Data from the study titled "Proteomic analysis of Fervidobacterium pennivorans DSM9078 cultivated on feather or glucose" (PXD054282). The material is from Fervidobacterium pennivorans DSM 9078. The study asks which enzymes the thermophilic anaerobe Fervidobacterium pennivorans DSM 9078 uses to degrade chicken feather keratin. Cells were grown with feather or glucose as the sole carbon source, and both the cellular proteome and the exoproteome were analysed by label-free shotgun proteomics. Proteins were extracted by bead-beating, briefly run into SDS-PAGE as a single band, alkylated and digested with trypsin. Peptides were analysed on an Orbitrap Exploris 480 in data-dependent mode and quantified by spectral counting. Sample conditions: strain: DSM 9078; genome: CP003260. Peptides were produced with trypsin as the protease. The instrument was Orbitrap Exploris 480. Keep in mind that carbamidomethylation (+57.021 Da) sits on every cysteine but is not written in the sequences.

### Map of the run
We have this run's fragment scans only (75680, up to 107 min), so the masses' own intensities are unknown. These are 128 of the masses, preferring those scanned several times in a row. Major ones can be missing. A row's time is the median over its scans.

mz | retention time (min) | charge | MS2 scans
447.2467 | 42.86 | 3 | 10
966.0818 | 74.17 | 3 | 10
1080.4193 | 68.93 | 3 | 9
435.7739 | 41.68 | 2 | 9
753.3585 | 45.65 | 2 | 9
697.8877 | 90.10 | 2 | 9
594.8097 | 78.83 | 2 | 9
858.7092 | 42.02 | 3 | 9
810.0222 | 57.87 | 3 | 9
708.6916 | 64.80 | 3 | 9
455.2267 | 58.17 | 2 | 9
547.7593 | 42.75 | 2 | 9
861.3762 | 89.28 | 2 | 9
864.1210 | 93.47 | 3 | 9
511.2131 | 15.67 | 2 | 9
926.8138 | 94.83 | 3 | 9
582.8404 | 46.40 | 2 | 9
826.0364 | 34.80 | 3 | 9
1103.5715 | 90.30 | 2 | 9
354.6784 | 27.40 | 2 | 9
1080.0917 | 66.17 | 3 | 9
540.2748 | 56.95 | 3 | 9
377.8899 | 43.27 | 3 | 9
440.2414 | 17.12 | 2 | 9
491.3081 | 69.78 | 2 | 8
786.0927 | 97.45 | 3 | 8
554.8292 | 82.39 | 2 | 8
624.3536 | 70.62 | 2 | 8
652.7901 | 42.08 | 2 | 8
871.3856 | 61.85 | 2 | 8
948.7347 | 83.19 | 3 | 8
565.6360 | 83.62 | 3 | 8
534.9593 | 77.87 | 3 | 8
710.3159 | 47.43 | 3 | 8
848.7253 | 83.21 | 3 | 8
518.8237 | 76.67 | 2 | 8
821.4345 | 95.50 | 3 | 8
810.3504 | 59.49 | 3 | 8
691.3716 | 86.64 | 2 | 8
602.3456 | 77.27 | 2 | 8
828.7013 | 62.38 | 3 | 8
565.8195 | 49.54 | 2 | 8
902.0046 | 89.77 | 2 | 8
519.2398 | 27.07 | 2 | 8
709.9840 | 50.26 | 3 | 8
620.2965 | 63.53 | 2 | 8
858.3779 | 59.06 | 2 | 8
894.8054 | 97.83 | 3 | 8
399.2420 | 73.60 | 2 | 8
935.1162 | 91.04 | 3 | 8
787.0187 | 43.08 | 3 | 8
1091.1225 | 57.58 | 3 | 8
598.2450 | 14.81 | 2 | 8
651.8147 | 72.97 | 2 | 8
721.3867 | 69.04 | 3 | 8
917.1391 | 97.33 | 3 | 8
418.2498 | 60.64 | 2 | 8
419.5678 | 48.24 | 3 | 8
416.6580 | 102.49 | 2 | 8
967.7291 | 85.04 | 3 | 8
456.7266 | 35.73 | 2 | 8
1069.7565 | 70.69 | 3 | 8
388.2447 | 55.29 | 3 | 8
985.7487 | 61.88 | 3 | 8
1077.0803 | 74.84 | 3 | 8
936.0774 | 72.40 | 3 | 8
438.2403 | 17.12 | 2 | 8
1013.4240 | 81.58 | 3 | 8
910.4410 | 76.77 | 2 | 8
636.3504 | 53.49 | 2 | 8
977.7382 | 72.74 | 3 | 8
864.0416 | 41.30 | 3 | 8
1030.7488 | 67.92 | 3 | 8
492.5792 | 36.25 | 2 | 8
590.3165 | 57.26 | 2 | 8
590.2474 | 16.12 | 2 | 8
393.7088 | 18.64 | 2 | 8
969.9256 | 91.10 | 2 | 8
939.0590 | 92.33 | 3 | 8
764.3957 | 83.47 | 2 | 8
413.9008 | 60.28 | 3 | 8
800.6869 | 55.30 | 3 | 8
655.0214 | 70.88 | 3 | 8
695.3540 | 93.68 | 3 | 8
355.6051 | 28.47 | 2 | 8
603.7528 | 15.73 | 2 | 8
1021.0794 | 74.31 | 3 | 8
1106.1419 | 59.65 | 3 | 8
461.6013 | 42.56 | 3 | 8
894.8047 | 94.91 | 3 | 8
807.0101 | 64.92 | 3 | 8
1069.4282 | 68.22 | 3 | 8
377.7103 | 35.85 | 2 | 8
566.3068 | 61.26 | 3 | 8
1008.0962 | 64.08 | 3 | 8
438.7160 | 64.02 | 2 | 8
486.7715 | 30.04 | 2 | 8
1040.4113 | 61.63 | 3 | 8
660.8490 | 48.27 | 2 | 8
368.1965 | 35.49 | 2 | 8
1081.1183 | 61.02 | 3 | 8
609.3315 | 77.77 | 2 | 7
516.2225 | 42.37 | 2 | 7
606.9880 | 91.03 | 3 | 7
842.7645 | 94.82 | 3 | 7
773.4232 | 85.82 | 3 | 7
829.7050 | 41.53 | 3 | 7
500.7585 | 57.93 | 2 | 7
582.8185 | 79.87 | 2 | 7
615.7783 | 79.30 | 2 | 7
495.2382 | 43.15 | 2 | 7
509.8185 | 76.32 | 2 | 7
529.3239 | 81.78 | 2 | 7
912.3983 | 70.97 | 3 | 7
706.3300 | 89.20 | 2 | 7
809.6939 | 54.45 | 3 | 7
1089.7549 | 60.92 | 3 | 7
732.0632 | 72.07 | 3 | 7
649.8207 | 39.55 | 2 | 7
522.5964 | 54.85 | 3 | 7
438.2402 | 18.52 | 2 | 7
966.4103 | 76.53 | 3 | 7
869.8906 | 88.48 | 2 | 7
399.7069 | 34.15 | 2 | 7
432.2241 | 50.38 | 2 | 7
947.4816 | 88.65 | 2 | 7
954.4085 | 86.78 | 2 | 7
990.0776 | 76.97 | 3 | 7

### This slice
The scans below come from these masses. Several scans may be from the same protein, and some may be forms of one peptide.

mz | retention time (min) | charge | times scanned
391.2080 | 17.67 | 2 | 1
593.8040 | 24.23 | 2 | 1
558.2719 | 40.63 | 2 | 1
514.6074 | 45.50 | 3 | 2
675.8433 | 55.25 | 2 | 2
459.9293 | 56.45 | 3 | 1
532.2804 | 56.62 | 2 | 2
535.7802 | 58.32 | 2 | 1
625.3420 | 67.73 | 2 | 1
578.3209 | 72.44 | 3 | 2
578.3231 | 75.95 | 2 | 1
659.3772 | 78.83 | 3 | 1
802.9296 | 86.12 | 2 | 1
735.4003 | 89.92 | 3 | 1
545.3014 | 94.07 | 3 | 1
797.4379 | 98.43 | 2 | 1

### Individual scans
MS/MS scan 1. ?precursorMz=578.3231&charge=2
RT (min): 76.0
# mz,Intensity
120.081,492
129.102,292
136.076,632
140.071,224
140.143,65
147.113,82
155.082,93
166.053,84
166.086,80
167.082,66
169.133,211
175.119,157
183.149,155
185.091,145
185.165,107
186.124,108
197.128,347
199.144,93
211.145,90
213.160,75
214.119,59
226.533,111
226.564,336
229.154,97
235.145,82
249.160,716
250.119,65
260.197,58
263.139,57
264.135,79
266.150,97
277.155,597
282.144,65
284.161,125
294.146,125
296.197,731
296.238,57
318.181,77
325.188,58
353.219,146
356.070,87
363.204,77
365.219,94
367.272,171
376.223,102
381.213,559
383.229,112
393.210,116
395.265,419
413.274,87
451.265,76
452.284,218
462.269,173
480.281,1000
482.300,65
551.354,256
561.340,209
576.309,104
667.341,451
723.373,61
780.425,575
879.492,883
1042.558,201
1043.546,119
Peptide call: IYVISEYLR
ID confidence: 99%
Next best: none
Ions assigned: {"136.076": "Imm-Y", "175.119": "y1", "249.160": "a2", "277.155": "b2", "282.144": "y4-NH3²⁺", "376.223": "b3", "451.265": "y3", "667.341": "y5", "780.425": "y6", "879.492": "y7", "1042.558": "y8"}

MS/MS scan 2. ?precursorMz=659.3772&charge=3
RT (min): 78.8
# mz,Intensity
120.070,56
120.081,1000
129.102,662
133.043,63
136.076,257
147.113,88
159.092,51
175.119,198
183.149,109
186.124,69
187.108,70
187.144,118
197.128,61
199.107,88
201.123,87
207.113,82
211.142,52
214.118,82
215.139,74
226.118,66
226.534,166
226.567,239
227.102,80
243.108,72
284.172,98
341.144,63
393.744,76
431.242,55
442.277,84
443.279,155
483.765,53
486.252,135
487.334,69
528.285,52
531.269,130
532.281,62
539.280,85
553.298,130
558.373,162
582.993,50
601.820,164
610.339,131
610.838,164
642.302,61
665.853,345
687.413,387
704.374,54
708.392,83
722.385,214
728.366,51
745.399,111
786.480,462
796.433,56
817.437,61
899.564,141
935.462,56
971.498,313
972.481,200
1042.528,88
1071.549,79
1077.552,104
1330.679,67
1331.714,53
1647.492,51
Peptide call: LTKDYTLNQLVEAALKR
ID confidence: 99%
Next best: none
Ions assigned: {"136.076": "Imm-Y", "175.119": "y1", "187.144": "a2", "197.128": "b2-H2O", "215.139": "b2", "393.744": "y7²⁺", "487.334": "y4", "539.280": "b9²⁺", "558.373": "y5", "687.413": "y6", "745.399": "b13²⁺", "786.480": "y7", "817.437": "y14²⁺", "899.564": "y8", "1077.552": "b9"}

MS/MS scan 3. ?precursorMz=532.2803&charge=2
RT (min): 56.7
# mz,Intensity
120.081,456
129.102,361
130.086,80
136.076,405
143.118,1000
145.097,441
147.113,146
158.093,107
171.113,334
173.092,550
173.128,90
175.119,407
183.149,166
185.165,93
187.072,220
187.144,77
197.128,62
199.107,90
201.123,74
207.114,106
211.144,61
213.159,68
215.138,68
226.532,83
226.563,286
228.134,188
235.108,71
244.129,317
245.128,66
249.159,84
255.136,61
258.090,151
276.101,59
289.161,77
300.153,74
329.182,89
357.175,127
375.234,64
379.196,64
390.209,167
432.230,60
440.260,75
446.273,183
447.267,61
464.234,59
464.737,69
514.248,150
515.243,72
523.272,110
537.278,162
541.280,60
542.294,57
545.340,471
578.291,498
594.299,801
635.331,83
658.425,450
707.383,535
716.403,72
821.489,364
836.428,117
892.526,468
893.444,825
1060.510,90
Peptide call: GIGELGFTGGR
ID confidence: 99%
Next best: none
Ions assigned: {"120.081": "Imm-F", "143.118": "a2", "158.093": "y1-NH3", "171.113": "b2", "175.119": "y1", "187.072": "GE internal", "228.134": "b3", "289.161": "y3", "300.153": "IGE internal", "329.182": "a4", "357.175": "b4", "390.209": "y4", "523.272": "precursor-H2O²⁺", "537.278": "y5", "594.299": "y6", "707.383": "y7", "836.428": "y8", "893.444": "y9"}
Likely co-fragmented peptide: TAAYIVAISR, 2+, precursor 532.81. Ions: b2 173.092, b3 244.129, y3 375.234, y4 446.273, y5 545.340, y6 658.425, y7 821.489, y8 892.526

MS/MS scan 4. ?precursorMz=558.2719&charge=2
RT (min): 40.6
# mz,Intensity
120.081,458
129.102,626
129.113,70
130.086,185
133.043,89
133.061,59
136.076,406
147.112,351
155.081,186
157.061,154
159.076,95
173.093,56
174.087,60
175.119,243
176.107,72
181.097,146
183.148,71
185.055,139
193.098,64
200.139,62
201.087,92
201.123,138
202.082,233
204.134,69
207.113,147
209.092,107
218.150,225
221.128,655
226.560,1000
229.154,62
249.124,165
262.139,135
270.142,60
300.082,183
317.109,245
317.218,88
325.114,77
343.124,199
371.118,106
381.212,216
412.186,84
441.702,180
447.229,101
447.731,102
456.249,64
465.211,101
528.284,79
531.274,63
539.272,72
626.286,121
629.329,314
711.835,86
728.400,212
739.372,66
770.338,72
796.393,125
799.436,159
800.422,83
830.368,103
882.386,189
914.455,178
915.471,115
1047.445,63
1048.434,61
Peptide call: SNDAVTFYAK
ID confidence: 99%
Next best: none
Ions assigned: {"120.081": "Imm-F", "129.102": "y1-H2O", "130.086": "y1-NH3", "136.076": "Imm-Y", "147.112": "y1", "174.087": "a2", "185.055": "b2-NH3", "200.139": "y2-H2O", "201.123": "y2-NH3", "202.082": "b2", "218.150": "y2", "300.082": "b3-NH3", "317.109": "b3", "371.118": "b4-NH3", "381.212": "y3", "412.186": "TFY internal", "528.284": "y4", "629.329": "y5", "728.400": "y6", "799.436": "y7", "914.455": "y8"}

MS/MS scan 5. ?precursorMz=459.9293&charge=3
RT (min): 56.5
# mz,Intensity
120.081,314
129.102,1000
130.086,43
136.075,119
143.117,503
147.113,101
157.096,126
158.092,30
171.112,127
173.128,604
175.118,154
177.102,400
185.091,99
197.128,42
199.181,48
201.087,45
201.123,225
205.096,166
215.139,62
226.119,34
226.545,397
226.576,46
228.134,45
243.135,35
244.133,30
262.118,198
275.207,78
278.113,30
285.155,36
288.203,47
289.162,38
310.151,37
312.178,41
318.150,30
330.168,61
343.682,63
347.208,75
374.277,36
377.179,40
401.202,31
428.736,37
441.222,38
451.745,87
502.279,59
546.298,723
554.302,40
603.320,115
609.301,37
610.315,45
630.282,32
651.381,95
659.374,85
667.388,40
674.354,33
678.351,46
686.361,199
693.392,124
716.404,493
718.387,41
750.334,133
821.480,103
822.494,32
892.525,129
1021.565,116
Peptide call: GVSLEAAVNYVKK
ID confidence: 99%
Next best: none
Ions assigned: {"129.102": "a2", "130.086": "y1-NH3", "136.075": "Imm-Y", "147.113": "y1", "157.096": "b2", "226.119": "b3-H2O", "244.133": "b3", "275.207": "y2", "285.155": "AVN internal", "330.168": "SLE internal", "374.277": "y3", "377.179": "VNY internal", "401.202": "SLEA internal", "502.279": "y9-H2O²⁺", "610.315": "b7-H2O", "651.381": "y5", "821.480": "y7", "892.525": "y8", "1021.565": "y9"}

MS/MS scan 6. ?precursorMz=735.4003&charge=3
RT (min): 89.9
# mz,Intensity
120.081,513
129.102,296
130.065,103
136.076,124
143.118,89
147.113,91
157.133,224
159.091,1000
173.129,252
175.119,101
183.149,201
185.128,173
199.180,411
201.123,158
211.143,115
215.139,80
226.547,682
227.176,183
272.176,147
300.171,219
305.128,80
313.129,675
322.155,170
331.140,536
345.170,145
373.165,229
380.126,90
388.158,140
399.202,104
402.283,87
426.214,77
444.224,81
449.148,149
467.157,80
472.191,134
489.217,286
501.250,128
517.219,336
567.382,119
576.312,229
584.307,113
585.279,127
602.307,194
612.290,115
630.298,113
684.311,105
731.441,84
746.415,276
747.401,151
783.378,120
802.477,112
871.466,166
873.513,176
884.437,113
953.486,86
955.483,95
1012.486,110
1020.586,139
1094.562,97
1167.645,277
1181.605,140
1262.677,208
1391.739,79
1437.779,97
Peptide call: IIEIDETKPIVAVVMDQYK
ID confidence: 80%
Next best: anything else (20%)
Ions assigned: {"129.102": "y1-H2O", "136.076": "Imm-Y", "147.113": "y1", "199.180": "a2", "227.176": "b2", "684.311": "y5", "746.415": "y13²⁺", "783.378": "y6", "953.486": "y8", "1262.677": "y11"}

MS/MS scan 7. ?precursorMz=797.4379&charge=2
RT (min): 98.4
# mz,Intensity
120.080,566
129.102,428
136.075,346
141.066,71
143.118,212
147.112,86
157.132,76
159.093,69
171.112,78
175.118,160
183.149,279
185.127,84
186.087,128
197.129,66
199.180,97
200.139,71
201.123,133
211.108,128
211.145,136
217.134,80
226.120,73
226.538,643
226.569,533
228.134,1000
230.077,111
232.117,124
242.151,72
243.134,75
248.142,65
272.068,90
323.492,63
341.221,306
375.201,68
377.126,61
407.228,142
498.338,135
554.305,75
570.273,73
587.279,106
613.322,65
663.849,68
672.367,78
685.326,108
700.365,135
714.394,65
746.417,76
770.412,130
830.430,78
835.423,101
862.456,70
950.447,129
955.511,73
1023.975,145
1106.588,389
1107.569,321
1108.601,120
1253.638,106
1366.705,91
Peptide call: VQLFPFVENLPYK
ID confidence: 99%
Next best: none
Ions assigned: {"120.080": "Imm-F", "129.102": "y1-H2O", "136.075": "Imm-Y", "147.112": "y1", "200.139": "a2", "211.108": "b2-NH3", "228.134": "b2", "341.221": "b3", "407.228": "y3", "587.279": "PFVEN internal", "700.365": "PFVENL internal", "714.394": "b6-H2O", "862.456": "y7", "1106.588": "y9", "1253.638": "y10"}

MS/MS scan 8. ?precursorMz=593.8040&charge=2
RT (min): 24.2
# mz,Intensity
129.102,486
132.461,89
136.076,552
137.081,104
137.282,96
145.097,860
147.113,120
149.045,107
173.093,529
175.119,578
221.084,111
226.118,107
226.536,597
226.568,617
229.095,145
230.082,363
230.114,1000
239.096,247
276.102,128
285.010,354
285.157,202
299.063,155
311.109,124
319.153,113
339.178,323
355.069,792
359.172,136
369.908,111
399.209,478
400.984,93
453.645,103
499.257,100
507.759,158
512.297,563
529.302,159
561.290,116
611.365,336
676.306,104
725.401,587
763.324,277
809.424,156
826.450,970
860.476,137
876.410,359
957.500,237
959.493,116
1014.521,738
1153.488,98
Peptide call: TAGMTNVISHR
ID confidence: 99%
Next best: none
Ions assigned: {"145.097": "a2", "173.093": "b2", "175.119": "y1", "230.114": "b3", "399.209": "y3", "499.257": "y9-NH3²⁺", "507.759": "y9²⁺", "512.297": "y4", "611.365": "y5", "725.401": "y6", "809.424": "y7-NH3", "826.450": "y7", "957.500": "y8", "1014.521": "y9"}

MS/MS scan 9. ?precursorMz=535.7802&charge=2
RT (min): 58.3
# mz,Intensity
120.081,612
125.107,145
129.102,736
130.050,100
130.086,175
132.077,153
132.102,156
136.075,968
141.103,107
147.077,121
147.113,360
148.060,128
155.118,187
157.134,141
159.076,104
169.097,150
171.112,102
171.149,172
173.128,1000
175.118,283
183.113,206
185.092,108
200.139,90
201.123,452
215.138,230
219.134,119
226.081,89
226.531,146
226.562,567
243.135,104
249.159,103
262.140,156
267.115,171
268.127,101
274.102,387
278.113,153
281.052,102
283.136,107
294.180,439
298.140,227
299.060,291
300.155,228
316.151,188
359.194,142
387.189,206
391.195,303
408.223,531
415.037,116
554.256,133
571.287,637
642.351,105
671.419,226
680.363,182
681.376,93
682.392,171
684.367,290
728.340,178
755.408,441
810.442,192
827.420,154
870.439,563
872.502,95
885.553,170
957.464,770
Peptide call: LSDALYNFK
ID confidence: 99%
Next best: none
Ions assigned: {"120.081": "Imm-F", "129.102": "y1-H2O", "130.086": "y1-NH3", "136.075": "Imm-Y", "147.113": "y1", "173.128": "a2", "183.113": "b2-H2O", "201.123": "b2", "274.102": "SDA internal", "278.113": "YN internal", "294.180": "y2", "298.140": "b3-H2O", "300.155": "DAL internal", "316.151": "b3", "359.194": "a4", "387.189": "b4", "391.195": "y3-NH3", "408.223": "y3", "554.256": "y4-NH3", "571.287": "y4", "684.367": "y5", "755.408": "y6", "870.439": "y7", "957.464": "y8"}

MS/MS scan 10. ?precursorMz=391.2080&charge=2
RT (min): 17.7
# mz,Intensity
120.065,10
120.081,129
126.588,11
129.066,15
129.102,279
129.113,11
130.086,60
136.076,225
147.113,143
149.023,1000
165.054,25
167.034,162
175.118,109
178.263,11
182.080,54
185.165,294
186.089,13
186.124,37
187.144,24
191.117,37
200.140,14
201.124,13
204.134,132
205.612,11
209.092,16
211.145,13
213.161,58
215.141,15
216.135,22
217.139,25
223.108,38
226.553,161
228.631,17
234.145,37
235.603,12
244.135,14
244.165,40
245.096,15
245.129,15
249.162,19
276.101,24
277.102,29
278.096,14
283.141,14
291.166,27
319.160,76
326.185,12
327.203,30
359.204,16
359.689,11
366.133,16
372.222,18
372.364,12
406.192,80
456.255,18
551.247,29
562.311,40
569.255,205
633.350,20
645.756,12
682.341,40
Peptide call: VIYSDGK
ID confidence: 99%
Next best: none
Ions assigned: {"129.102": "y1-H2O", "130.086": "y1-NH3", "136.076": "Imm-Y", "147.113": "y1", "185.165": "a2", "186.124": "y2-H2O", "204.134": "y2", "213.161": "b2", "319.160": "y3", "406.192": "y4", "551.247": "y5-H2O", "569.255": "y5", "682.341": "y6"}

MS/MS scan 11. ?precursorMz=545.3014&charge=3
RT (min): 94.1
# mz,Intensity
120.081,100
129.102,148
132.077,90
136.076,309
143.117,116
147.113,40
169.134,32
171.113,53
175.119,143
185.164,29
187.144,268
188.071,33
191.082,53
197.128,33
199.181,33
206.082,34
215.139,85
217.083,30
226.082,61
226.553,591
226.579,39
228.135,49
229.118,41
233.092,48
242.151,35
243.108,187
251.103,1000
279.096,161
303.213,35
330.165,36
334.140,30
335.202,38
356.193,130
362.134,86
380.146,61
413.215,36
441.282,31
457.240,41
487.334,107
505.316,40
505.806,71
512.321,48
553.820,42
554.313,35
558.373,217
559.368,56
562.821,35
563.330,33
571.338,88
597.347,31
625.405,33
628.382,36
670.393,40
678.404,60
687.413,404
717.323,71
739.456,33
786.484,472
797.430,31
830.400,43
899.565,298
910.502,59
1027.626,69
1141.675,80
Against scan 2, the neutral mass is about 342.23 Da lighter. The peaks in common include that scan's y1, y4, y5, y6, y7 and y8.
Peptide call: DYTLNQLVEAALKR
ID confidence: 99%
Next best: none
Ions assigned: {"136.076": "Imm-Y", "175.119": "y1", "187.144": "TL-CO internal", "197.128": "TL-H2O internal", "215.139": "TL internal", "228.135": "LN internal", "229.118": "VE internal", "242.151": "QL internal", "243.108": "NQ internal", "251.103": "a2", "279.096": "b2", "303.213": "y2", "335.202": "y6-H2O²⁺", "356.193": "LNQ internal", "362.134": "b3-H2O", "380.146": "b3", "441.282": "y8-H2O²⁺", "457.240": "TLNQ internal", "487.334": "y4", "505.316": "y9-H2O²⁺", "505.806": "y9-NH3²⁺", "558.373": "y5", "562.821": "y10-NH3²⁺", "571.338": "y10²⁺", "670.393": "y6-NH3", "678.404": "y12²⁺", "687.413": "y6", "717.323": "b6-H2O", "786.484": "y7", "830.400": "b7-H2O", "899.565": "y8", "1027.626": "y9", "1141.675": "y10"}

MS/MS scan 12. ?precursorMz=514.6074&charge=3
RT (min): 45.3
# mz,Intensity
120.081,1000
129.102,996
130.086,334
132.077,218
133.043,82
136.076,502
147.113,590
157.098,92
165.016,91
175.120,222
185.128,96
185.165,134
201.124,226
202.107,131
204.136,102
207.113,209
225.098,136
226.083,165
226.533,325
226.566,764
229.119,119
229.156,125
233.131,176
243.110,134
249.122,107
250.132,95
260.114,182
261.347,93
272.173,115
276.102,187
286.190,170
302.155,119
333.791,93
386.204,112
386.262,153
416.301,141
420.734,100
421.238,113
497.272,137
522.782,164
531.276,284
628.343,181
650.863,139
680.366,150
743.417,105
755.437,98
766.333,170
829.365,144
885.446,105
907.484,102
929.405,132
Peptide call: no confident match

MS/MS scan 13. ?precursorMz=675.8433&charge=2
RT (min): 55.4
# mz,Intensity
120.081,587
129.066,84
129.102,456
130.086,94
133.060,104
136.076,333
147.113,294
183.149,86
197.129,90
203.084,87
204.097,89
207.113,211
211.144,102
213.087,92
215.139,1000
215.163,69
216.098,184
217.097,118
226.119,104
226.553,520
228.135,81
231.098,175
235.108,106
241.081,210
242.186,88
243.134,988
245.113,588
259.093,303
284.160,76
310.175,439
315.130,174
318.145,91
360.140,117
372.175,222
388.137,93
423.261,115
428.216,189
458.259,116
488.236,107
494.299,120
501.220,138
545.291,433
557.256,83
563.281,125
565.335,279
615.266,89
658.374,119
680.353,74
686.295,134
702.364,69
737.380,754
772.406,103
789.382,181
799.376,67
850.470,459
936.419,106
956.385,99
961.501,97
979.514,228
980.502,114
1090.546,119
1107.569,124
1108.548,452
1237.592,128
Peptide call: IEEELGDAAIYK
ID confidence: 99%
Next best: none
Ions assigned: {"129.102": "y1-H2O", "130.086": "y1-NH3", "136.076": "Imm-Y", "147.113": "y1", "215.139": "a2", "231.098": "EE-CO internal", "241.081": "EE-H2O internal", "243.134": "b2", "259.093": "EE internal", "310.175": "y2", "315.130": "GDAA internal", "372.175": "b3", "388.137": "EEE internal", "423.261": "y3", "494.299": "y4", "501.220": "b4", "565.335": "y5", "680.353": "y6", "737.380": "y7", "850.470": "y8", "961.501": "y9-H2O", "979.514": "y9", "1090.546": "y10-H2O", "1108.548": "y10", "1237.592": "y11"}

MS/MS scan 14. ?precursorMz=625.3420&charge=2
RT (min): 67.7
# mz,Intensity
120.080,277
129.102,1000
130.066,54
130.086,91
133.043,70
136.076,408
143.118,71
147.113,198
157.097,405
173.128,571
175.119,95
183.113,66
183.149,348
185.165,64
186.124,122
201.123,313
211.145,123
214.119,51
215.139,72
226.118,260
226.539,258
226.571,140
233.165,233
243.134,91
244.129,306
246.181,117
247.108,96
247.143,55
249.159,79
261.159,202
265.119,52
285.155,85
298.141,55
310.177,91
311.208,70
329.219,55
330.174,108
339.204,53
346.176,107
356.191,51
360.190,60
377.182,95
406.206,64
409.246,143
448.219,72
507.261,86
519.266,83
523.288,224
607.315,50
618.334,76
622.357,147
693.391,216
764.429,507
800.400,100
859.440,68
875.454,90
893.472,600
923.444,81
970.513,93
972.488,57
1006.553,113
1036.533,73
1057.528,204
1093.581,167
Compared with scan 5, the neutral mass is about 128.10 Da lighter. Recurring here: scan 5's b2, b3 and y1. Moved by the same mass: scan 5's y3 to 246.181 (y2 here), y5 to 523.288 (y4 here), y7 to 693.391 (y6 here), y8 to 764.429 (y7 here), y9 to 893.472 (y8 here).
Peptide call: GVSLEAAVNYVK
ID confidence: 99%
Next best: none
Ions assigned: {"129.102": "a2", "130.086": "y1-NH3", "136.076": "Imm-Y", "147.113": "y1", "157.097": "b2", "173.128": "SL-CO internal", "183.113": "SL-H2O internal", "186.124": "VN-CO internal", "201.123": "SL internal", "214.119": "VN internal", "215.139": "LE-CO internal", "226.118": "b3-H2O", "243.134": "LE internal", "244.129": "b3", "246.181": "y2", "285.155": "AVN internal", "339.204": "b4-H2O", "356.191": "AAVN internal", "377.182": "VNY internal", "409.246": "y3", "448.219": "AVNY internal", "523.288": "y4", "622.357": "y5", "693.391": "y6", "764.429": "y7", "875.454": "y8-H2O", "893.472": "y8", "1006.553": "y9", "1093.581": "y10"}

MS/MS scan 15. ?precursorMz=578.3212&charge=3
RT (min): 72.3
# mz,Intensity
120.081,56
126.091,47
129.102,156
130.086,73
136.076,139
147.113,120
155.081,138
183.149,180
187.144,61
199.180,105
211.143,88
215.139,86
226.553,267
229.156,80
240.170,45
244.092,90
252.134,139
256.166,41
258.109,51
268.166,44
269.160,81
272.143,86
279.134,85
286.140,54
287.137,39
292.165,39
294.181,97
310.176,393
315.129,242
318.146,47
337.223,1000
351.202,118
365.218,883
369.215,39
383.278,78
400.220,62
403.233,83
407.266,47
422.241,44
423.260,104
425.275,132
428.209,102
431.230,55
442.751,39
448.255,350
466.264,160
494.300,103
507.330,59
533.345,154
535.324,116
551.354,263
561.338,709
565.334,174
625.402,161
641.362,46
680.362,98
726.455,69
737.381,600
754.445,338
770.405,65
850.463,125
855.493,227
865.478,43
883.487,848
Compared with scan 13, this peptide measures about 382.27 Da heavier. The peaks in common include scan 13's y1, y2, y3, y4, y5, y6, y7 and y8. Shifted by that mass: that scan's b2 to 625.402 (b5 here), b3 to 754.445 (b6 here), b4 to 883.487 (b7 here).
Peptide call: LLRIEEELGDAAIYK
ID confidence: 99%
Next best: none
Ions assigned: {"129.102": "y1-H2O", "130.086": "y1-NH3", "136.076": "Imm-Y", "147.113": "y1", "199.180": "a2", "240.170": "b4-NH3²⁺", "244.092": "GDA internal", "256.166": "AAI internal", "258.109": "DAA internal", "286.140": "LGD internal", "292.165": "y2-H2O", "310.176": "y2", "315.129": "GDAA internal", "369.215": "b6-NH3²⁺", "383.278": "b3", "423.260": "y3", "494.300": "y4", "565.334": "y5", "625.402": "b5", "680.362": "y6", "726.455": "a6", "737.381": "y7", "754.445": "b6", "850.463": "y8", "855.493": "a7", "865.478": "b7-H2O", "883.487": "b7"}

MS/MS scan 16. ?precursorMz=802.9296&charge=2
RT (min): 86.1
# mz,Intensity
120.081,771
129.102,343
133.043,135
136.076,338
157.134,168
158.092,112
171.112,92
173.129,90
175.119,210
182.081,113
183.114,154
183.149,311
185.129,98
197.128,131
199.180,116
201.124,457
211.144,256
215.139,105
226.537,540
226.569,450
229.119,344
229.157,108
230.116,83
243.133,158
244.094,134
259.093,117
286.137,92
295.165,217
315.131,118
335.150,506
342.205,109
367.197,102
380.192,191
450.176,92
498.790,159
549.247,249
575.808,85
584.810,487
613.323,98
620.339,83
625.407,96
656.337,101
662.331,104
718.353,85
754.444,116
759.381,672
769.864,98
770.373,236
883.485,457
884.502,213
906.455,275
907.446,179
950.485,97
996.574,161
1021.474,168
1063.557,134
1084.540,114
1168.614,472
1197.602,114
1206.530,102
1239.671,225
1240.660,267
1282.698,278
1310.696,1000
Relative to scan 15, the neutral mass is about 128.10 Da lighter. Recurring here: that scan's b5, b6 and b7. Moved by the same mass: that scan's y2 to 182.081 (y1 here), y3 to 295.165 (y2 here).
Peptide call: LLRIEEELGDAAIY
ID confidence: 99%
Next best: none
Ions assigned: {"136.076": "Imm-Y", "182.081": "y1", "199.180": "a2", "244.094": "GDA internal", "295.165": "y2", "315.131": "GDAA internal", "498.790": "b8²⁺", "575.808": "b10-H2O²⁺", "584.810": "b10²⁺", "620.339": "b11²⁺", "625.407": "b5", "754.444": "b6", "883.485": "b7", "996.574": "b8", "1168.614": "b10", "1239.671": "b11", "1282.698": "a12", "1310.696": "b12"}

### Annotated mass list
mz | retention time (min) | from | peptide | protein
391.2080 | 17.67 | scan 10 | VIYSDGK | lnt
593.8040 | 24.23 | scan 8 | TAGMTNVISHR | eno
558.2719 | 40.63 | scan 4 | SNDAVTFYAK | lnt
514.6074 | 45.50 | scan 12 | unlabelled | -
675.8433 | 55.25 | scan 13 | IEEELGDAAIYK | eno
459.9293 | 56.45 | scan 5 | GVSLEAAVNYVKK | Transcriptional regulator/sugar kinase (H9UAU6)
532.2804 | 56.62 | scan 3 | GIGELGFTGGR | lnt
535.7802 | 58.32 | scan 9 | LSDALYNFK | lnt
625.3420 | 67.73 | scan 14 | GVSLEAAVNYVK | Transcriptional regulator/sugar kinase (H9UAU6)
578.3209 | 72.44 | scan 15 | LLRIEEELGDAAIYK | eno
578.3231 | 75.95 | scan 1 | IYVISEYLR | lnt
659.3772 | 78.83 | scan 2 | LTKDYTLNQLVEAALKR | Uncharacterized protein (H9UEB7)
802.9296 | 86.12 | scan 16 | LLRIEEELGDAAIY | eno
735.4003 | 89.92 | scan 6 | IIEIDETKPIVAVVMDQYK (uncertain) | Uncharacterized protein (H9UEB7), if the peptide is right
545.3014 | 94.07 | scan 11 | DYTLNQLVEAALKR | Uncharacterized protein (H9UEB7)
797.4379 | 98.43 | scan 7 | VQLFPFVENLPYK | lnt

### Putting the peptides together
- Scans 1, 3, 4, 7, 9 and 10: 6 peptides of Apolipoprotein N-acyltransferase (lnt, H9UA45). These scans cover residues 128-156, 305-311, 319-331 and 454-463 of its 491 residues.
- Scans 2 and 11: 2 peptides of Uncharacterized protein (Ferpe_1807, H9UEB7). These scans cover residues 125-141 of its 169 residues. Scan 6 may belong here too.
- Scans 5 and 14: 2 peptides of Transcriptional regulator/sugar kinase (Ferpe_0501, H9UAU6). These scans cover residues 351-363 of its 373 residues.
- Scans 8, 13, 15 and 16: 4 peptides of Enolase (eno, H9UEN1). These scans cover residues 359-369 and 407-421 of its 431 residues.